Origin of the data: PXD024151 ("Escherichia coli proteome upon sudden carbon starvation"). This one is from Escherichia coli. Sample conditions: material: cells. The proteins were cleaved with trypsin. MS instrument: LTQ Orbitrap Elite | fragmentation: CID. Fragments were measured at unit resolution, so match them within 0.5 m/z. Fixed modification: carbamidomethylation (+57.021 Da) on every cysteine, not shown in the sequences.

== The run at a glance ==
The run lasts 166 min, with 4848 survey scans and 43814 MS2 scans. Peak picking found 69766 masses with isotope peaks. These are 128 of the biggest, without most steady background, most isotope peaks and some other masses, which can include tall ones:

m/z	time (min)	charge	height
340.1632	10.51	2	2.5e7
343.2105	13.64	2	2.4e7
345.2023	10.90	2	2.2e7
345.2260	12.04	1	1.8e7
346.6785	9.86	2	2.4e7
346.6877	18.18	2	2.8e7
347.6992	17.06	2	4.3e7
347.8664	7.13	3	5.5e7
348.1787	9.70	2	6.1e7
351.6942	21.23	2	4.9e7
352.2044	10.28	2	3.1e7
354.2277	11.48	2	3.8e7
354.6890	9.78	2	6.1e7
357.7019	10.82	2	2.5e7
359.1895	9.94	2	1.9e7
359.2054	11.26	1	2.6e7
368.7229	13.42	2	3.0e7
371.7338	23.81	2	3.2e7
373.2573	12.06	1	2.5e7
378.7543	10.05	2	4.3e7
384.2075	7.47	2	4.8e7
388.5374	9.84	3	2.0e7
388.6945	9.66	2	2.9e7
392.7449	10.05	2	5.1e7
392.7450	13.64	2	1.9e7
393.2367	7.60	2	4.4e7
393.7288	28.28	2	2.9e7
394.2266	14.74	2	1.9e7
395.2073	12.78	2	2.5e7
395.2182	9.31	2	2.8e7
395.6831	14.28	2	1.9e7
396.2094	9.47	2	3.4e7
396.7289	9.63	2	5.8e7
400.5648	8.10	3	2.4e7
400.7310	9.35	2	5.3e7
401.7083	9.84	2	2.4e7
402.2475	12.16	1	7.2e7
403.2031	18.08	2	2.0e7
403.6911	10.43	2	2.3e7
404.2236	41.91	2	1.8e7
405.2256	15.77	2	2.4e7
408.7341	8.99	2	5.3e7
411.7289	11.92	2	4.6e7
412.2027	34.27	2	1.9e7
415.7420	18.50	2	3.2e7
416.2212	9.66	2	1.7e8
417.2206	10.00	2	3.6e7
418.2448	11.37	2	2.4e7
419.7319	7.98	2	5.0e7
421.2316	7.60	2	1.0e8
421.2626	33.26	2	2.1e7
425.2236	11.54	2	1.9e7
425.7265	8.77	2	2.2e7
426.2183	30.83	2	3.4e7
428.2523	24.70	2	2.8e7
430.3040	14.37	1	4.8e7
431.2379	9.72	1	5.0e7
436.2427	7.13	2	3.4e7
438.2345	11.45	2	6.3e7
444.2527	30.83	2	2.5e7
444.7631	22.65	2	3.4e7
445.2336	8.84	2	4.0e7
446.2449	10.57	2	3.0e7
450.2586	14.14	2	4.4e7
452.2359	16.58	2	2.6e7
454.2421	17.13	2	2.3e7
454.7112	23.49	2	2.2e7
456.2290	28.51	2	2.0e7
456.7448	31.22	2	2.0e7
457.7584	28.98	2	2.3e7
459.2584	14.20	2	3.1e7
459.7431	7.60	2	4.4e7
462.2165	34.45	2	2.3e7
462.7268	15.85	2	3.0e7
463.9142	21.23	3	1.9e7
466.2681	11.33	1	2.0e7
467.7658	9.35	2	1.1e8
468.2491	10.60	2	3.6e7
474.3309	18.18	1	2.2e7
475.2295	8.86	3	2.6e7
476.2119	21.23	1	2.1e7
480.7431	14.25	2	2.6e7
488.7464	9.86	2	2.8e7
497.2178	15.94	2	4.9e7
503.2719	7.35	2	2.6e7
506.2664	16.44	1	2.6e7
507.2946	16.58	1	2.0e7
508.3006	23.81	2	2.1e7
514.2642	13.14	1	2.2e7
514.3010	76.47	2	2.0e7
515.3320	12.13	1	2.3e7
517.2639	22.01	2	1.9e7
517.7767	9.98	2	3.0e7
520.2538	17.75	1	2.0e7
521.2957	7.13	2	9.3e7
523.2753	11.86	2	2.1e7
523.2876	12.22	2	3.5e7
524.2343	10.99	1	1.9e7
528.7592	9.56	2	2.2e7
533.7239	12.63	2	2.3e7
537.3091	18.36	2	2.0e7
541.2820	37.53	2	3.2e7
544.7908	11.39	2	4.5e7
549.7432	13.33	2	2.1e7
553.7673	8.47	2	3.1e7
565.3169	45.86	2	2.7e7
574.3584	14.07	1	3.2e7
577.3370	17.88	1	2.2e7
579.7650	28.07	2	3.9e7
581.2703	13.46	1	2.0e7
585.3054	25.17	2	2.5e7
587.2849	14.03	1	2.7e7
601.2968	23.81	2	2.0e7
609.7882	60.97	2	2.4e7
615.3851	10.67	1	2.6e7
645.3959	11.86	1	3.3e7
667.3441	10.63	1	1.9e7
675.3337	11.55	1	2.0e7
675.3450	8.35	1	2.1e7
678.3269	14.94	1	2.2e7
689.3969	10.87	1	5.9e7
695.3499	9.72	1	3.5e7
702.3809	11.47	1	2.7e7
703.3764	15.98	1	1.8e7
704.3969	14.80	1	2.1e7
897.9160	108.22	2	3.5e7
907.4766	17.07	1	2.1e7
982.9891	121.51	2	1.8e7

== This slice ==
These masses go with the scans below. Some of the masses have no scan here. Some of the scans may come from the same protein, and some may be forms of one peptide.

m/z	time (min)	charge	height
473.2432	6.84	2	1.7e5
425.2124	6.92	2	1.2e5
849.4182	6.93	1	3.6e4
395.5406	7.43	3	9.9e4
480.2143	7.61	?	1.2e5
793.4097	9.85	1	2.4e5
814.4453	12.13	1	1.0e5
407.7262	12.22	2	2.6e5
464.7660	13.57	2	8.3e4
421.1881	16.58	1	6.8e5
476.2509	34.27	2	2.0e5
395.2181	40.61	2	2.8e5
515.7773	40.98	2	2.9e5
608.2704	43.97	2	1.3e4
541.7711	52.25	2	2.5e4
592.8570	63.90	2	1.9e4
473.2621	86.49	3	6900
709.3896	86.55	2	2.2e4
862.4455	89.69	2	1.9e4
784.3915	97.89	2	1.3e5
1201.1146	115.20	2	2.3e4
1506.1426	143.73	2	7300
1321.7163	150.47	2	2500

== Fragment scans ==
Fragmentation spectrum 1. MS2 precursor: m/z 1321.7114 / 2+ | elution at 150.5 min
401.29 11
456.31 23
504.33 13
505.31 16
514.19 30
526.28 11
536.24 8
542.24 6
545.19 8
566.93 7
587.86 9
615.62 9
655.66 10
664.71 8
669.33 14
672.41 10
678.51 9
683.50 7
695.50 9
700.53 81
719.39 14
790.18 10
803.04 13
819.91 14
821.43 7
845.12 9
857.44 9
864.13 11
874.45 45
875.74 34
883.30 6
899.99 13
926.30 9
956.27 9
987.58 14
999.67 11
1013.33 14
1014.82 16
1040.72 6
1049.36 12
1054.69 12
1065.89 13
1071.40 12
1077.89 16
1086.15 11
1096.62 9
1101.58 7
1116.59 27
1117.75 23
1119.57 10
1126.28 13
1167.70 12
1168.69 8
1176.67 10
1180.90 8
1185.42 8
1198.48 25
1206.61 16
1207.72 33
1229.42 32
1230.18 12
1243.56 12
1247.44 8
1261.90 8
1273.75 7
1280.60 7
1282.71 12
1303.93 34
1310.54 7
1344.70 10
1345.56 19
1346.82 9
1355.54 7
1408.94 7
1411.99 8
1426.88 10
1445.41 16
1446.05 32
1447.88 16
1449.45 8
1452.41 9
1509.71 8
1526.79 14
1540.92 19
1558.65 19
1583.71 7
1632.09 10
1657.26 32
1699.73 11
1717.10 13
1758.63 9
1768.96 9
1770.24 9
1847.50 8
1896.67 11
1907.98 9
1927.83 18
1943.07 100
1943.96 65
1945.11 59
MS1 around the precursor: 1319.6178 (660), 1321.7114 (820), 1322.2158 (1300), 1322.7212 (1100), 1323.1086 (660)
Rank 1: SSLIIWPESAITDLEINQQPFLK
Posterior probability: 0.99
Assignments:
b4: 401.29
y4: 504.33
b5: 514.19
a6: 672.41
b6: 700.53
y7-NH3: 857.44
y7: 874.45
b8: 926.30
y8: 987.58
b9: 1013.33
y9: 1116.59
y9 isotope: 1117.75
y10: 1229.42
b12-H2O: 1280.60
y11: 1344.70
y12: 1446.05
b14-NH3: 1509.71
b14: 1526.79
y13: 1558.65
y15: 1717.10
b16: 1768.96
y17: 1943.07
y17 isotope: 1943.96

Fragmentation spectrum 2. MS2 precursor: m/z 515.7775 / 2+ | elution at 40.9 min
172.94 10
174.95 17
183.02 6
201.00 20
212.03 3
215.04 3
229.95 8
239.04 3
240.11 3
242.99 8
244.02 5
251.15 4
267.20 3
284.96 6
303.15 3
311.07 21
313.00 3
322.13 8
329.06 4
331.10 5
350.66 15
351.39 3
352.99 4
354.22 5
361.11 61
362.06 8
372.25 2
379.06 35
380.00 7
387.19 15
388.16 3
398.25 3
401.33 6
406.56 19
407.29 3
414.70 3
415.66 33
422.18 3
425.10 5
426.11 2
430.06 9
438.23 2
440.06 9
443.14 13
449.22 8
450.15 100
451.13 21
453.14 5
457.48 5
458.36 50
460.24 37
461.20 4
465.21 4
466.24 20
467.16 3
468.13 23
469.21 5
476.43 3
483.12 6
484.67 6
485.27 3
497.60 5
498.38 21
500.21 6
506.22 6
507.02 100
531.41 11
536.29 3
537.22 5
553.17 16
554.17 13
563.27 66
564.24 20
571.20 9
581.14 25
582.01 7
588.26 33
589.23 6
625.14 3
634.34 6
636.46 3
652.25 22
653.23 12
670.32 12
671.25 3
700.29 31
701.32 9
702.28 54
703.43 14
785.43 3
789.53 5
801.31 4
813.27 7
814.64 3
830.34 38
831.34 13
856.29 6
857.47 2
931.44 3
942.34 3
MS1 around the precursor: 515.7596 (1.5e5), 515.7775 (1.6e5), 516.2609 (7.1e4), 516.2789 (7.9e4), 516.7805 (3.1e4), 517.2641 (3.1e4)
Rank 1: VTQNGAVWR
Posterior probability: 0.99
Assignments:
y1: 174.95
b2-H2O: 183.02
b2: 201.00
b3-H2O: 311.07
b3: 329.06
y2: 361.11
y2 isotope: 362.06
y7++: 415.66
b4-H2O: 425.10
b4: 443.14
y3: 460.24
y3 isotope: 461.20
y8++: 466.24
b5-NH3: 483.12
b5: 500.21
parent-H2O++: 507.02
b6-H2O: 553.17
b6: 571.20
y5: 588.26
y5 isotope: 589.23
b7-H2O: 652.25
b7: 670.32
b7 isotope: 671.25
y6: 702.28
y6 isotope: 703.43
y7: 830.34
y7 isotope: 831.34
b8: 856.29
b8 isotope: 857.47
y8: 931.44

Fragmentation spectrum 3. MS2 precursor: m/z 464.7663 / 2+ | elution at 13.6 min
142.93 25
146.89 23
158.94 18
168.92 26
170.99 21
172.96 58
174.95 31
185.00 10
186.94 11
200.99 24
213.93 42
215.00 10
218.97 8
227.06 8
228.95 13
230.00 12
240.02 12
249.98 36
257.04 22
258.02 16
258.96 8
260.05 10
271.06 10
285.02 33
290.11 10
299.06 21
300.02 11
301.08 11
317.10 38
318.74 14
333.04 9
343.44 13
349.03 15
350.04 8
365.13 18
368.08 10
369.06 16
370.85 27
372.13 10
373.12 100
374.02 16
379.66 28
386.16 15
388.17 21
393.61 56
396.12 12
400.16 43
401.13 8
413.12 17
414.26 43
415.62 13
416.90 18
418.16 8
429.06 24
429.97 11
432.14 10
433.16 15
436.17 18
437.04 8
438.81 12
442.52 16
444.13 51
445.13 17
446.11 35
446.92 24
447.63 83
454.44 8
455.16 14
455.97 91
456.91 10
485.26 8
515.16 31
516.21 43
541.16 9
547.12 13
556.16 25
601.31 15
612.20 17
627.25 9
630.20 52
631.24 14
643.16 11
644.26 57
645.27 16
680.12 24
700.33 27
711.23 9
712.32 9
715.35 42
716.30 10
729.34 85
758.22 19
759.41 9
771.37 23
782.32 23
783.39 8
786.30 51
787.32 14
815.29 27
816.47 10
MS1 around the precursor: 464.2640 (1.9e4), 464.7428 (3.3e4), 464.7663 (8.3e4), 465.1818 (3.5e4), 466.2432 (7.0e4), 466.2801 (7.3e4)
Rank 1: AAAAQQAGLK
Posterior probability: 0.99
Assignments:
b2: 142.93
b3: 213.93
a4: 257.04
y2: 260.05
b4: 285.02
y3-H2O: 299.06
y3: 317.10
y4: 388.17
y8++: 393.61
b5-NH3: 396.12
b5: 413.12
parent-H2O++: 455.97
y5: 516.21
b6: 541.16
b7: 612.20
y6-NH3: 627.25
y6: 644.26
y6 isotope: 645.27
y7: 715.35
y7 isotope: 716.30
b9: 782.32
b9 isotope: 783.39
y8: 786.30
y8 isotope: 787.32

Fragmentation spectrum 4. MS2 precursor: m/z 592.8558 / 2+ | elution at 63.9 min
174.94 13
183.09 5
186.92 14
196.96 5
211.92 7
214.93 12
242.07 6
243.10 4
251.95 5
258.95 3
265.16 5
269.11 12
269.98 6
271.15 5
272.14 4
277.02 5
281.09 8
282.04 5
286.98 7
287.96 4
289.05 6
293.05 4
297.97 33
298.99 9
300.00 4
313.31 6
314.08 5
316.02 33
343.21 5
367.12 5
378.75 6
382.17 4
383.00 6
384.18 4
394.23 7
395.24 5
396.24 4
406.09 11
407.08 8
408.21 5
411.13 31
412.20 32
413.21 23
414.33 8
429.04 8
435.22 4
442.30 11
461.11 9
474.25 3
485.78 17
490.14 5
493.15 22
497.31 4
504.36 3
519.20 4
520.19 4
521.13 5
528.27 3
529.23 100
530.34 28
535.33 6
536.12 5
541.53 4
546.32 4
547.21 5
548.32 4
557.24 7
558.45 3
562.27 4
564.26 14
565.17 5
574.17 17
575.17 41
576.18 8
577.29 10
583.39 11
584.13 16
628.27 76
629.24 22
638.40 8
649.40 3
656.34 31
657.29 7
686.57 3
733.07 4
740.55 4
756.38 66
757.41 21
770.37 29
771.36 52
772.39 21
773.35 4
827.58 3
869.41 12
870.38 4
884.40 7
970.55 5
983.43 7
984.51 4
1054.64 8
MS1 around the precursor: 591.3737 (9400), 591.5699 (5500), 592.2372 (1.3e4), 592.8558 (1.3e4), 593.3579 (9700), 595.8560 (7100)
Rank 1: DVTIKVPVGTR
Posterior probability: 0.99
Assignments:
y1: 174.94
a2: 186.92
b2-H2O: 196.96
b2: 214.93
b3-H2O: 297.97
b3: 316.02
b4-H2O: 411.13
b4: 429.04
y9++: 485.78
y5: 529.23
y5 isotope: 530.34
b5: 557.24
y6: 628.27
y6 isotope: 629.24
b6: 656.34
b6 isotope: 657.29
y7: 756.38
y7 isotope: 757.41
y8: 869.41
y8 isotope: 870.38
y9: 970.55

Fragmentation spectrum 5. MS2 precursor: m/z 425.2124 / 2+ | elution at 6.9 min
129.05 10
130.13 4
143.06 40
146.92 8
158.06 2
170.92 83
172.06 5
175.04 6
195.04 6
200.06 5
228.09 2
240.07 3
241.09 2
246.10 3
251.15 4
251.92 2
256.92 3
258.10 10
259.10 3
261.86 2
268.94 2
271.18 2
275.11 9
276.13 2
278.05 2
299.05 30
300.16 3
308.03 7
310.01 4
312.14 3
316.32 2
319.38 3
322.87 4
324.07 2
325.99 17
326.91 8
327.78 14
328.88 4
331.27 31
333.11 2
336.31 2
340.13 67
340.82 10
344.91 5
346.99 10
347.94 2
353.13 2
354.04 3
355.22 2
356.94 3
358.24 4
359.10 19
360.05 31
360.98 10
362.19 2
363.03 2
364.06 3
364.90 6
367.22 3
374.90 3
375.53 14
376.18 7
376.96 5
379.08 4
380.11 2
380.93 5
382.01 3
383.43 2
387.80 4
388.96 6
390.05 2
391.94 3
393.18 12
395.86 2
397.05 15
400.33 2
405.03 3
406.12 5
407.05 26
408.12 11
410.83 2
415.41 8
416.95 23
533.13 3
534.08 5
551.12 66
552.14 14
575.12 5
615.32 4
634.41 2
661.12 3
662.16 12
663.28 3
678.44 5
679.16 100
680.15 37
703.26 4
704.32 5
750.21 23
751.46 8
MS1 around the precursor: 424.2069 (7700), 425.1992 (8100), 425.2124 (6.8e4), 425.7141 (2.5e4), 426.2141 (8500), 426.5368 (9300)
Rank 1: VAQEM[Oxidation]QK
Posterior probability: 0.99
Assignments:
y1-H2O: 129.05
a2: 143.06
y1: 146.92
b2: 170.92
y2-NH3: 258.10
y2: 275.11
b3: 299.05
y5++: 340.13
y6++: 375.53
y3-NH3: 405.03
y4-H2O: 533.13
y4-NH3: 534.08
y4: 551.12
y4 isotope: 552.14
b5: 575.12
y5-NH3: 662.16
y5-NH3 isotope: 663.28
y5: 679.16
y5 isotope: 680.15
b6: 703.26
y6: 750.21

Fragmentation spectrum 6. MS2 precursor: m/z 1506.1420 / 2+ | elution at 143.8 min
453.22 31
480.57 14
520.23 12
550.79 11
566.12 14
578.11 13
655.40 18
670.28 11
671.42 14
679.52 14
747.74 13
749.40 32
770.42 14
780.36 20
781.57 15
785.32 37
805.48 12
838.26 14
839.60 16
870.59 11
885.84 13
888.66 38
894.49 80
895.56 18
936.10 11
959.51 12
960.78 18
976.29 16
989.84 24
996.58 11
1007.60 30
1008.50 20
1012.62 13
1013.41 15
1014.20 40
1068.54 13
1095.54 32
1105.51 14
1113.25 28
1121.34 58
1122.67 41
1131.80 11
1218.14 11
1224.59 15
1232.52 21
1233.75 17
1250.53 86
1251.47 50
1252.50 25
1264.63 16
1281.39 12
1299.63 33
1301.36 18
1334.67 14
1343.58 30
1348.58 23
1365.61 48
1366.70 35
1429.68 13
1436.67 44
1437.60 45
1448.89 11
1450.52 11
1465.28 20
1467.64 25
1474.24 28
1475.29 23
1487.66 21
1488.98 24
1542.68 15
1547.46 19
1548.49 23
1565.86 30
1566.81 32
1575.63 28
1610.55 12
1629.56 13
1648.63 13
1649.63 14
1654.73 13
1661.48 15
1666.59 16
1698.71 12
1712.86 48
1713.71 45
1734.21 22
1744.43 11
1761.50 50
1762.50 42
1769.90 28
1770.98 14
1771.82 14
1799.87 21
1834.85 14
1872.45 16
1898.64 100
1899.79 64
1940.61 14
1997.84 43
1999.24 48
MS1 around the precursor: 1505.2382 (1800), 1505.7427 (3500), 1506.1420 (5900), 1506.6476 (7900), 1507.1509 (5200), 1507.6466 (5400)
Rank 1: GGPDGGDGGDGGDVWM[Oxidation]EADENLNTLIDYR
Posterior probability: 0.99
Assignments:
y3: 453.22
y4: 566.12
b9: 670.28
y5: 679.52
y6: 780.36
b10: 785.32
y7: 894.49
y7 isotope: 895.56
y8: 1007.60
y8 isotope: 1008.50
b13: 1014.20
b14: 1113.25
y9: 1121.34
y10-H2O: 1232.52
y10: 1250.53
y10 isotope: 1251.47
b15-H2O: 1281.39
b15: 1299.63
y11-NH3: 1348.58
y11: 1365.61
y11 isotope: 1366.70
y12: 1436.67
y12 isotope: 1437.60
y13: 1565.86
y13 isotope: 1566.81
b17: 1575.63
y14: 1712.86
y14 isotope: 1713.71
b19: 1761.50
b19 isotope: 1762.50
y15: 1898.64
y15 isotope: 1899.79
y16: 1997.84

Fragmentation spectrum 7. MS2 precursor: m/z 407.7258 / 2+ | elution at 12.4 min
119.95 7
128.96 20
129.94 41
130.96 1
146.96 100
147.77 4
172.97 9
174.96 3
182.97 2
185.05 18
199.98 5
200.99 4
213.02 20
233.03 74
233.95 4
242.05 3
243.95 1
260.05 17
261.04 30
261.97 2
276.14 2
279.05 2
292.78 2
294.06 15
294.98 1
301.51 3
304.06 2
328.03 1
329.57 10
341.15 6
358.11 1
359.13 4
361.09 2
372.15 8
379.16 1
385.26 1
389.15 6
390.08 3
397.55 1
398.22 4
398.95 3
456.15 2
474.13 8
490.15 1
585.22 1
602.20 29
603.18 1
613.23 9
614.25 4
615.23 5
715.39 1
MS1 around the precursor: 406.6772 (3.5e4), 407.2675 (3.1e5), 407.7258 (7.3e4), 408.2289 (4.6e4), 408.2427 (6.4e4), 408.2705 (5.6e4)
Rank 1: IVQDPSR
Posterior probability: 0.90
Assignments:
y1: 174.96
a2: 185.05
b2: 213.02
y5++: 301.51
y3: 359.13
y4: 474.13
y5: 602.20
y5 isotope: 603.18

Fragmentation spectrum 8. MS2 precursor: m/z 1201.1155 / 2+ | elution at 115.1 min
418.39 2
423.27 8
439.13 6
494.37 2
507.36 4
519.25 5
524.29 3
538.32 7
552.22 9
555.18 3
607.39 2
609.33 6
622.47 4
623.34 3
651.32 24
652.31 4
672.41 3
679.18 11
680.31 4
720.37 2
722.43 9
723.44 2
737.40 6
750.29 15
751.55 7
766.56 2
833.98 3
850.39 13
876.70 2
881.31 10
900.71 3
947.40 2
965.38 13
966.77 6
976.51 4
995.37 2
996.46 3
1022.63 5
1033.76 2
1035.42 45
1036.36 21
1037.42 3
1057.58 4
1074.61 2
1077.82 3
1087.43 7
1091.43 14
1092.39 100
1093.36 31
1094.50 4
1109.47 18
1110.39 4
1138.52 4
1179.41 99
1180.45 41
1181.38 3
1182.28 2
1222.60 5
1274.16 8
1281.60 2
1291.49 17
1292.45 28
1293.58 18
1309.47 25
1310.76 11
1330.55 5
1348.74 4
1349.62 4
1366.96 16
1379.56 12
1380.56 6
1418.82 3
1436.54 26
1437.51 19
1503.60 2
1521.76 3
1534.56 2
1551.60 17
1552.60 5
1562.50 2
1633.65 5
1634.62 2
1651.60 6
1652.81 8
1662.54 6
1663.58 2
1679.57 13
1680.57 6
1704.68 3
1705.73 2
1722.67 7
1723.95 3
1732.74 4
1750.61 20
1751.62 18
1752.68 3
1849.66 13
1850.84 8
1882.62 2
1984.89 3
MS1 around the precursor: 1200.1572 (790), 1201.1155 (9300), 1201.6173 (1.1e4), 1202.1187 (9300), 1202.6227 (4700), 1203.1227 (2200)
Rank 1: IDPIIVAQDGSLSGPGMACTTVAK
Posterior probability: 0.99
Assignments:
b4: 439.13
y5: 519.25
a5: 524.29
b5: 552.22
b6: 651.32
b6 isotope: 652.31
y6: 679.18
y6 isotope: 680.31
b7: 722.43
b7 isotope: 723.44
y7: 750.29
b8: 850.39
y8: 881.31
b9-H2O: 947.40
b9: 965.38
y10: 1035.42
y10 isotope: 1036.36
b11-H2O: 1091.43
y11: 1092.39
y11 isotope: 1093.36
b11: 1109.47
b11 isotope: 1110.39
y12: 1179.41
y12 isotope: 1180.45
b12: 1222.60
a13: 1281.60
b13-H2O: 1291.49
y13: 1292.45
y13 isotope: 1293.58
b13: 1309.47
y14: 1379.56
y14 isotope: 1380.56
y15: 1436.54
y15 isotope: 1437.51
b16-NH3: 1503.60
y16-NH3: 1534.56
y16: 1551.60
y16 isotope: 1552.60
b17-H2O: 1633.65
b17: 1651.60
y17-NH3: 1662.54
y17-NH3 isotope: 1663.58
y17: 1679.57
y17 isotope: 1680.57
b18-H2O: 1704.68
b18: 1722.67
y18-H2O: 1732.74
y18: 1750.61
y18 isotope: 1751.62
y19: 1849.66
y19 isotope: 1850.84

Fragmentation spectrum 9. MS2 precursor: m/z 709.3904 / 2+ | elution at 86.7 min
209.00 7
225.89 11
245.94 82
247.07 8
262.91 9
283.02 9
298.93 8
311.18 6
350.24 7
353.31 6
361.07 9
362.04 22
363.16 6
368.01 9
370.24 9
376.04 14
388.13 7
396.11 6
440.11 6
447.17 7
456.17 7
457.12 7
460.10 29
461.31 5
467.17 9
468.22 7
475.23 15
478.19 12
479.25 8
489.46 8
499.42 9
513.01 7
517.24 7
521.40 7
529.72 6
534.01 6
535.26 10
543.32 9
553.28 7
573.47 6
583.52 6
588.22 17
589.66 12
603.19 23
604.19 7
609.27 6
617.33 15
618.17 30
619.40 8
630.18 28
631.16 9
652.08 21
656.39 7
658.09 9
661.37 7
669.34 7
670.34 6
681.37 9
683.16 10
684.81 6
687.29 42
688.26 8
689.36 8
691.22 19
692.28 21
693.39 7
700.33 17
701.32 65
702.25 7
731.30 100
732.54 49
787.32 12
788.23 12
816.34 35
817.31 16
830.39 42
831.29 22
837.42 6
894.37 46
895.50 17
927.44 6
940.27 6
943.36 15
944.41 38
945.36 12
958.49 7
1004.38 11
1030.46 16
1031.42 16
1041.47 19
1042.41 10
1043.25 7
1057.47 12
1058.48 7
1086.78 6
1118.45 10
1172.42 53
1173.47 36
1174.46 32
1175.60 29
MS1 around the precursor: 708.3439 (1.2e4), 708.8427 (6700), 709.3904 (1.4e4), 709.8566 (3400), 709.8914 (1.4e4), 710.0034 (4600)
Rank 1: DKGSSLVTGIVDAR
Posterior probability: 0.99
Assignments:
b2-H2O: 225.89
y2: 245.94
b3-H2O: 283.02
y3: 361.07
b4: 388.13
a5: 447.17
y4: 460.10
b6: 588.22
y6: 630.18
y6 isotope: 631.16
b7-H2O: 669.34
b7: 687.29
b7 isotope: 688.26
parent-H2O++: 700.33
parent-NH3++: 701.32
y7: 731.30
y8: 830.39
y8 isotope: 831.29
b10-H2O: 940.27
y9: 943.36
b10: 958.49
y10: 1030.46
b11: 1057.47
b11 isotope: 1058.48
b12: 1172.42
b12 isotope: 1173.47
y12: 1174.46
y12 isotope: 1175.60

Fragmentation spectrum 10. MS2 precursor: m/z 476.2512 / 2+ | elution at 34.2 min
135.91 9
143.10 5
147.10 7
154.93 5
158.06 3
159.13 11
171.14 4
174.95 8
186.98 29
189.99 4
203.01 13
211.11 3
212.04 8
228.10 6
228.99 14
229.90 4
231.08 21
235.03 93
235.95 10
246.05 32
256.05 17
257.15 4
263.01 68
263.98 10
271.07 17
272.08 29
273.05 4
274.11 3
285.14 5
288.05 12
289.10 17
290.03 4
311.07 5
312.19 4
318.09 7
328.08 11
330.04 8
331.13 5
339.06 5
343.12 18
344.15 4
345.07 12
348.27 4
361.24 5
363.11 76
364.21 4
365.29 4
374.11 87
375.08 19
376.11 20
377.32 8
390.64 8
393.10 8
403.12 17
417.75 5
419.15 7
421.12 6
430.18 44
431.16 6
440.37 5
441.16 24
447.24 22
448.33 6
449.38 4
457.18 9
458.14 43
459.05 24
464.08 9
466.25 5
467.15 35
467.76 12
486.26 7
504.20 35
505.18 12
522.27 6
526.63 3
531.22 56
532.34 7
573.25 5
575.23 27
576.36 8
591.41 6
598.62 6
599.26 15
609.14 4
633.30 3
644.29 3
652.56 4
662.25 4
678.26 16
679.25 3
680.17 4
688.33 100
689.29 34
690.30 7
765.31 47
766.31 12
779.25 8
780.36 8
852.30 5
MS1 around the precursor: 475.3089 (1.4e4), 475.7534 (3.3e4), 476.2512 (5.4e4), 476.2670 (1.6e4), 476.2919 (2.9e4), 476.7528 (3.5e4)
Rank 1: VSSFTSAPR
Posterior probability: 0.99
Assignments:
y1-NH3: 158.06
a2: 159.13
b2: 186.98
a3: 246.05
b3-H2O: 256.05
y2: 272.08
b3: 274.11
y3: 343.12
a4: 393.10
b4-H2O: 403.12
b4: 421.12
y4: 430.18
y4 isotope: 431.16
parent-H2O++: 467.15
b5-H2O: 504.20
b5-H2O isotope: 505.18
b5: 522.27
y5: 531.22
y5 isotope: 532.34
b6: 609.14
b7-H2O: 662.25
y6: 678.26
y6 isotope: 679.25
b7: 680.17
y7: 765.31
y7 isotope: 766.31
y8: 852.30

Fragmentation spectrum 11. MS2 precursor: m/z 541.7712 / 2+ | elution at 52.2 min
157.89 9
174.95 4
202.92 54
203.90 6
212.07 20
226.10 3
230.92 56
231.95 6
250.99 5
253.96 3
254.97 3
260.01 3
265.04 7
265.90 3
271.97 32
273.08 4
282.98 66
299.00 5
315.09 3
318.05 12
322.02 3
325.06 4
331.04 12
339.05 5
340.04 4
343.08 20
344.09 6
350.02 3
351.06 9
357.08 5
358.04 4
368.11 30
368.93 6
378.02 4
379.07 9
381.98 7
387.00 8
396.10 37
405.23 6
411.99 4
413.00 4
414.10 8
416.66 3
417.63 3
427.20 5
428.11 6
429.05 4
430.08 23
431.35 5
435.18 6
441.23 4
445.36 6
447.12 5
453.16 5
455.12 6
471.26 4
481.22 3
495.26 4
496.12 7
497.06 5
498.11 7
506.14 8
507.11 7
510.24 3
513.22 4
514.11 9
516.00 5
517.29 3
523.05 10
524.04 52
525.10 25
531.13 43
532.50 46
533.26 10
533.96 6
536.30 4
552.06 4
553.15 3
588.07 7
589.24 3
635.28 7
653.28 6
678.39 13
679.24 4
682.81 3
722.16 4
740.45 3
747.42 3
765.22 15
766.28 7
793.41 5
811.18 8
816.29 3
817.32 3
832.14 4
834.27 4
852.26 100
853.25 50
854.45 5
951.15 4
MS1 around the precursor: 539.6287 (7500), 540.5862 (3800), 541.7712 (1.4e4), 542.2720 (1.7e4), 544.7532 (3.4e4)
Relative to scan 10, this peptide measures about 131.04 Da heavier. The peaks in common include that scan's y2, y3, y4, y5, y6, y7 and y8. Shifted by that mass: that scan's b2 to 318.05 (b3 here), b4 to 552.06 (b5 here), b7 to 811.18 (b8 here).
Rank 1: MVSSFTSAPR
Posterior probability: 0.99
Assignments:
y1-NH3: 157.89
y1: 174.95
a2: 202.92
b2: 230.92
y2-NH3: 254.97
y2: 271.97
b3: 318.05
y3-H2O: 325.06
y3: 343.08
b4-H2O: 387.00
y4: 430.08
y5-NH3: 514.11
y5: 531.13
parent-H2O++: 532.50
b5: 552.06
y6: 678.39
y6 isotope: 679.24
b7-H2O: 722.16
y7: 765.22
y7 isotope: 766.28
b8: 811.18
y8-H2O: 834.27
y8: 852.26
y8 isotope: 853.25

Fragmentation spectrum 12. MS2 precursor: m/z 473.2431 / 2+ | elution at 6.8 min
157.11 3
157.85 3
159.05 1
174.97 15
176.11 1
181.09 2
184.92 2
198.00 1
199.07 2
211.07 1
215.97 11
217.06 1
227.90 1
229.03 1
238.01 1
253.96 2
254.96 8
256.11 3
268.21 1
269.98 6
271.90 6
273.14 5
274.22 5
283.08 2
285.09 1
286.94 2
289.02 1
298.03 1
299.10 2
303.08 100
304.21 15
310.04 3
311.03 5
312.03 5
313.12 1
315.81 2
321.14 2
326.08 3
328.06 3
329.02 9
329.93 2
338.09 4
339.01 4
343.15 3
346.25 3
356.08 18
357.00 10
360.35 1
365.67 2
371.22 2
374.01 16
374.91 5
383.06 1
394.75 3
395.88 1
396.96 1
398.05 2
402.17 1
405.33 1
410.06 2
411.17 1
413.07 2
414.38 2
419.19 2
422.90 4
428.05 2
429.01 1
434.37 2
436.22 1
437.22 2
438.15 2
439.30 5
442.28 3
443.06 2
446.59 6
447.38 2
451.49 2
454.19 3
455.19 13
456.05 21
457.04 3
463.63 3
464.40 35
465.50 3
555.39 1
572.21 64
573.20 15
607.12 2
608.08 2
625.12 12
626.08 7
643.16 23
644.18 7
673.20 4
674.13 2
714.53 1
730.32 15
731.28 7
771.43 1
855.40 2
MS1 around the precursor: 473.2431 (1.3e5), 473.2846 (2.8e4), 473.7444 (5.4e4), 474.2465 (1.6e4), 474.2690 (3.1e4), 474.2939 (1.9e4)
Rank 1: TNGTPGDKR
Posterior probability: 0.99
Assignments:
y1: 174.97
b2: 215.97
b3-H2O: 254.96
y2: 303.08
b4-H2O: 356.08
b4: 374.01
b4 isotope: 374.91
parent-H2O++: 464.40
y5: 572.21
y5 isotope: 573.20
b7-H2O: 625.12
b7: 643.16
b7 isotope: 644.18
y6: 673.20
y6 isotope: 674.13
y7: 730.32
y7 isotope: 731.28

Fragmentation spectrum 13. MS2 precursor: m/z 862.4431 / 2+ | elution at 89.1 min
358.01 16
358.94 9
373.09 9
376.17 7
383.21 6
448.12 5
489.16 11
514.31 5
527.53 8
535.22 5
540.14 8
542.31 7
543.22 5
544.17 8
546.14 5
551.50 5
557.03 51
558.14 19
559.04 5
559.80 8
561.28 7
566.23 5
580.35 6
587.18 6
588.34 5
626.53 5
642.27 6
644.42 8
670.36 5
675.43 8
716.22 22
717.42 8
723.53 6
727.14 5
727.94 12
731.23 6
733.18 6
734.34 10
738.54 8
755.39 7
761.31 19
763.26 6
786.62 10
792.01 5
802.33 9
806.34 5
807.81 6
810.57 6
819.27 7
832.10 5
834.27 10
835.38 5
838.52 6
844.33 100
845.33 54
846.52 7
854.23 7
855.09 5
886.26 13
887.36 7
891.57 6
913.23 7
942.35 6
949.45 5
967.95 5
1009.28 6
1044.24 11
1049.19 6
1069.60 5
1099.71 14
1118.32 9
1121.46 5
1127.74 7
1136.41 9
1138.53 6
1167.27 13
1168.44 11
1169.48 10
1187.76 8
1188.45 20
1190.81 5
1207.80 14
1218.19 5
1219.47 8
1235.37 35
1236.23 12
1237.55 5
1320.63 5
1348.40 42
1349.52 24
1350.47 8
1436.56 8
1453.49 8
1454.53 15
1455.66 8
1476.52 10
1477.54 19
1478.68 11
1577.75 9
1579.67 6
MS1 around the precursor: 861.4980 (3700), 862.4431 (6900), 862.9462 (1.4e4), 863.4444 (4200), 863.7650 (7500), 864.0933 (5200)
Rank 1: RMPGDLSEYSVIQTK
Posterior probability: 0.99
Assignments:
y3-H2O: 358.01
y3: 376.17
y4: 489.16
y9++: 527.53
b5-NH3: 540.14
b5: 557.03
b5 isotope: 558.14
b8: 886.26
b8 isotope: 887.36
b9: 1049.19
b10-H2O: 1118.32
b10: 1136.41
b11: 1235.37
b11 isotope: 1236.23
b12: 1348.40
b12 isotope: 1349.52
y13: 1436.56
b13: 1476.52

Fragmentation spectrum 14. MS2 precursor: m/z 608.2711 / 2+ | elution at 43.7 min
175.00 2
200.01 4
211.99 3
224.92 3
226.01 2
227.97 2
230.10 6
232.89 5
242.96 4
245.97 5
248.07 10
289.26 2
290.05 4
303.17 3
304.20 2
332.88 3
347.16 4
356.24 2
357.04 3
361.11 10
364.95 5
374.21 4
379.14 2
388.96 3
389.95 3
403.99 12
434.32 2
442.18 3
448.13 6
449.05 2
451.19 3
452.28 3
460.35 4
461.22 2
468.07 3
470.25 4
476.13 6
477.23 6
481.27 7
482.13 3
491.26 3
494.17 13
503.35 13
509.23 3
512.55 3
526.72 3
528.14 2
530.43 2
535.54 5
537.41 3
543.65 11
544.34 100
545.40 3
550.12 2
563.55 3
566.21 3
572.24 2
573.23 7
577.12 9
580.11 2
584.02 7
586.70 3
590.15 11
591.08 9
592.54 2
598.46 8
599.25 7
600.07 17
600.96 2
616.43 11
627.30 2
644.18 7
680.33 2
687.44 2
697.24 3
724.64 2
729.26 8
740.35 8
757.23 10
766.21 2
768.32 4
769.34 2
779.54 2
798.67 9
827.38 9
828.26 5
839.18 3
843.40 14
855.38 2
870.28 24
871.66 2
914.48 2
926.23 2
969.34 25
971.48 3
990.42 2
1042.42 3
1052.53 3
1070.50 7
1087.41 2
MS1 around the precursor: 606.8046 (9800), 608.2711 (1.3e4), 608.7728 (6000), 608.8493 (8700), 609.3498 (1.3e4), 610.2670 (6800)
Rank 1: GAPYSYESADR
Posterior probability: 0.99
Assignments:
y1: 175.00
y2: 290.05
y3: 361.11
b5: 476.13
y9++: 544.34
y5: 577.12
parent-NH3++: 600.07
b7: 768.32
b7 isotope: 769.34
y7: 827.38
y7 isotope: 828.26
b8: 855.38
b9: 926.23
y8: 990.42
y9: 1087.41

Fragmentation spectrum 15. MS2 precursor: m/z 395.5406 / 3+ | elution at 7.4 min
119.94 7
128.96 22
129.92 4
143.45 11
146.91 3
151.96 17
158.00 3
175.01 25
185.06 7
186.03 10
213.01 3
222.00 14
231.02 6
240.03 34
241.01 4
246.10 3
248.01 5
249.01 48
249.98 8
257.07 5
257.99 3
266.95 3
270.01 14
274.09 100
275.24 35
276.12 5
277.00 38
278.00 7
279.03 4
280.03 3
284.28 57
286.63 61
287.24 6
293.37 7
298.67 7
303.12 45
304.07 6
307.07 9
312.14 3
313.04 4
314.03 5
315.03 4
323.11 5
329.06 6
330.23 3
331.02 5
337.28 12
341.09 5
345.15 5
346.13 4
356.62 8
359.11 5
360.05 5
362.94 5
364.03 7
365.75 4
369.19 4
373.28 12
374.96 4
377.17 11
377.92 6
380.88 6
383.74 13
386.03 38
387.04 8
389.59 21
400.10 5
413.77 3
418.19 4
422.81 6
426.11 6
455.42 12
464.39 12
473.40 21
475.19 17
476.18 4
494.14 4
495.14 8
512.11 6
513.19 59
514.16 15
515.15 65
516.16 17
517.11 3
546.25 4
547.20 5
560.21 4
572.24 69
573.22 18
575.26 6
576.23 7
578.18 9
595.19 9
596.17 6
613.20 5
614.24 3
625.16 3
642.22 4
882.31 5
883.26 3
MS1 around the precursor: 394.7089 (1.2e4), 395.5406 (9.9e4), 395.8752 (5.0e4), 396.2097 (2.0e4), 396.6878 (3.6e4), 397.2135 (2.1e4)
Compared with scan 12, this peptide measures about 239.13 Da heavier. The peaks in common include that scan's y1, y2 and y5. Moved by the same mass: that scan's b4 to 613.20 (b6 here), b7 to 882.31 (b9 here).
Rank 1: [Gln->pyro-Glu]-QKTNGTPGDKR
Posterior probability: 0.99
Assignments:
y2++: 151.96
y1: 175.01
b2-H2O: 222.00
b2: 240.03
y5++: 286.63
y2: 303.12
b6++: 307.07
b3-H2O: 323.11
y6++: 337.28
b3: 341.09
parent-H2O+++: 389.59
y3: 418.19
y9-H2O++: 464.39
y9++: 473.40
y4: 475.19
y4 isotope: 476.18
b5: 512.11
y5: 572.24
y5 isotope: 573.22
b6-H2O: 595.19
b6: 613.20
b9: 882.31
b9 isotope: 883.26

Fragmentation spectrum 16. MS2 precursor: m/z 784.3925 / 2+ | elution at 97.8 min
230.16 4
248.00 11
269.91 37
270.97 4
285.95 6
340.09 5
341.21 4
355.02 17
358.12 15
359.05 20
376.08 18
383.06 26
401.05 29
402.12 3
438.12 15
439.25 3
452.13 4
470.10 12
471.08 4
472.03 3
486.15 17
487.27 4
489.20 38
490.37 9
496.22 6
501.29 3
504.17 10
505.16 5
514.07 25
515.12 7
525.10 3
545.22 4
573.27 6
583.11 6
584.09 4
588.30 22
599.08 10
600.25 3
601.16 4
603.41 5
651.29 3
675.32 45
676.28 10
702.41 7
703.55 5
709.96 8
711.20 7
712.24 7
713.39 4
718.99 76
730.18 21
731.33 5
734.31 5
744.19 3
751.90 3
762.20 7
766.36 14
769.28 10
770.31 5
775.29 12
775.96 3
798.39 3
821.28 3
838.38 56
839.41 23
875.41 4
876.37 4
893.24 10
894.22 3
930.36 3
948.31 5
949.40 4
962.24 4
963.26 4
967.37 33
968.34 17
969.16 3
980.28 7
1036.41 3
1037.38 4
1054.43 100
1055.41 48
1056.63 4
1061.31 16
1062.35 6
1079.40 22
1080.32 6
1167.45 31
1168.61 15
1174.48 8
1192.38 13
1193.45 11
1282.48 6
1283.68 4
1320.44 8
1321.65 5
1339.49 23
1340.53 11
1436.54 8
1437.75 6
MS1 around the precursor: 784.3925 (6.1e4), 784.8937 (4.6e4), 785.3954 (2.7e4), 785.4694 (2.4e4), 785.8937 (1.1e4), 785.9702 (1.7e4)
Relative to scan 13, the neutral mass is about 156.10 Da lighter. Shared peaks include scan 13's y3, y4 and y13. Shifted by that mass: that scan's b5 to 401.05 (b4 here), b8 to 730.18 (b7 here), b9 to 893.24 (b8 here), b10 to 980.28 (b9 here), b11 to 1079.40 (b10 here).
Rank 1: MPGDLSEYSVIQTK
Posterior probability: 0.99
Assignments:
y2: 248.00
b3: 285.95
y3-H2O: 358.12
y3-NH3: 359.05
y3: 376.08
b4-H2O: 383.06
b4: 401.05
b4 isotope: 402.12
a5: 486.15
y4: 489.20
y4 isotope: 490.37
b5-H2O: 496.22
b5: 514.07
b5 isotope: 515.12
a6: 573.27
b6-H2O: 583.11
y5: 588.30
b6: 601.16
y6: 675.32
y6 isotope: 676.28
b7-H2O: 712.24
b7-H2O isotope: 713.39
y13++: 718.99
b7: 730.18
b7 isotope: 731.33
parent-H2O++: 775.29
y7-NH3: 821.28
y7: 838.38
y7 isotope: 839.41
b8: 893.24
b8 isotope: 894.22
b9-H2O: 962.24
y8: 967.37
y8 isotope: 968.34
b9: 980.28
y9-H2O: 1036.41
y9-NH3: 1037.38
y9: 1054.43
y9 isotope: 1055.41
b10-H2O: 1061.31
b10-H2O isotope: 1062.35
b10: 1079.40
b10 isotope: 1080.32
y10: 1167.45
y10 isotope: 1168.61
b11-H2O: 1174.48
b11: 1192.38
b11 isotope: 1193.45
y11: 1282.48
y11 isotope: 1283.68
b12: 1320.44
y12: 1339.49
y12 isotope: 1340.53
y13: 1436.54

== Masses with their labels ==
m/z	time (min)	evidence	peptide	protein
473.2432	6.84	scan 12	TNGTPGDKR	obgE (or a close relative)
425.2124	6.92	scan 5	VAQEM[Oxidation]QK	rbfA (or a close relative)
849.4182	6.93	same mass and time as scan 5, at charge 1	VAQEM[Oxidation]QK	rbfA (or a close relative)
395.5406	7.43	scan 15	[Gln->pyro-Glu]-QKTNGTPGDKR	obgE (or a close relative)
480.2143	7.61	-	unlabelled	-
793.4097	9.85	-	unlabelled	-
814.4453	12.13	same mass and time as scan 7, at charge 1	IVQDPSR	rlpA
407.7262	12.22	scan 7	IVQDPSR	rlpA
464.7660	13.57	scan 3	AAAAQQAGLK	ybcH
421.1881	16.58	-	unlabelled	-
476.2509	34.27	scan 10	VSSFTSAPR	cysZ
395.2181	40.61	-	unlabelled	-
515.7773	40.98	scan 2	VTQNGAVWR	rlpA
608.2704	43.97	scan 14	GAPYSYESADR	lnt
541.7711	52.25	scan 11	MVSSFTSAPR	cysZ
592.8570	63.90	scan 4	DVTIKVPVGTR	obgE (or a close relative)
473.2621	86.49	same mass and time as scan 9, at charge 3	DKGSSLVTGIVDAR	lnt
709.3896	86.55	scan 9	DKGSSLVTGIVDAR	lnt
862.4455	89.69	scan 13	RMPGDLSEYSVIQTK	galF
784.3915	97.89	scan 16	MPGDLSEYSVIQTK	galF
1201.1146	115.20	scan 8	IDPIIVAQDGSLSGPGMACTTVAK	rlpA
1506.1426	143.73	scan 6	GGPDGGDGGDGGDVWM[Oxidation]EADENLNTLIDYR	obgE (or a close relative)
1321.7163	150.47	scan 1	SSLIIWPESAITDLEINQQPFLK	lnt

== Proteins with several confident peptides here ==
- Scans 1, 9 and 14: 3 peptides of Apolipoprotein N-acyltransferase (lnt, Q8XBK2). These scans cover residues 260-282, 290-303 and 322-332 of its 512 residues.
- Scans 2, 7 and 8: 3 peptides of Endolytic peptidoglycan transglycosylase RlpA (rlpA, P10100). These scans cover residues 70-76, 166-189 and 321-329 of its 362 residues.
- Scans 4, 6, 12 and 15: 4 peptides of GTPase ObgE/CgtA (obgE, P42641). These scans cover residues 32-60, 85-95 and 140-150 of its 390 residues. Each could also come from a close relative.
- Scans 10 and 11: 2 peptides of Sulfate transporter CysZ (cysZ, P0A6J4). These scans cover residues 1-10 of its 253 residues.
- Scans 13 and 16: 2 peptides of UTP--glucose-1-phosphate uridylyltransferase (galF, P0AAB7). These scans cover residues 166-180 of its 297 residues.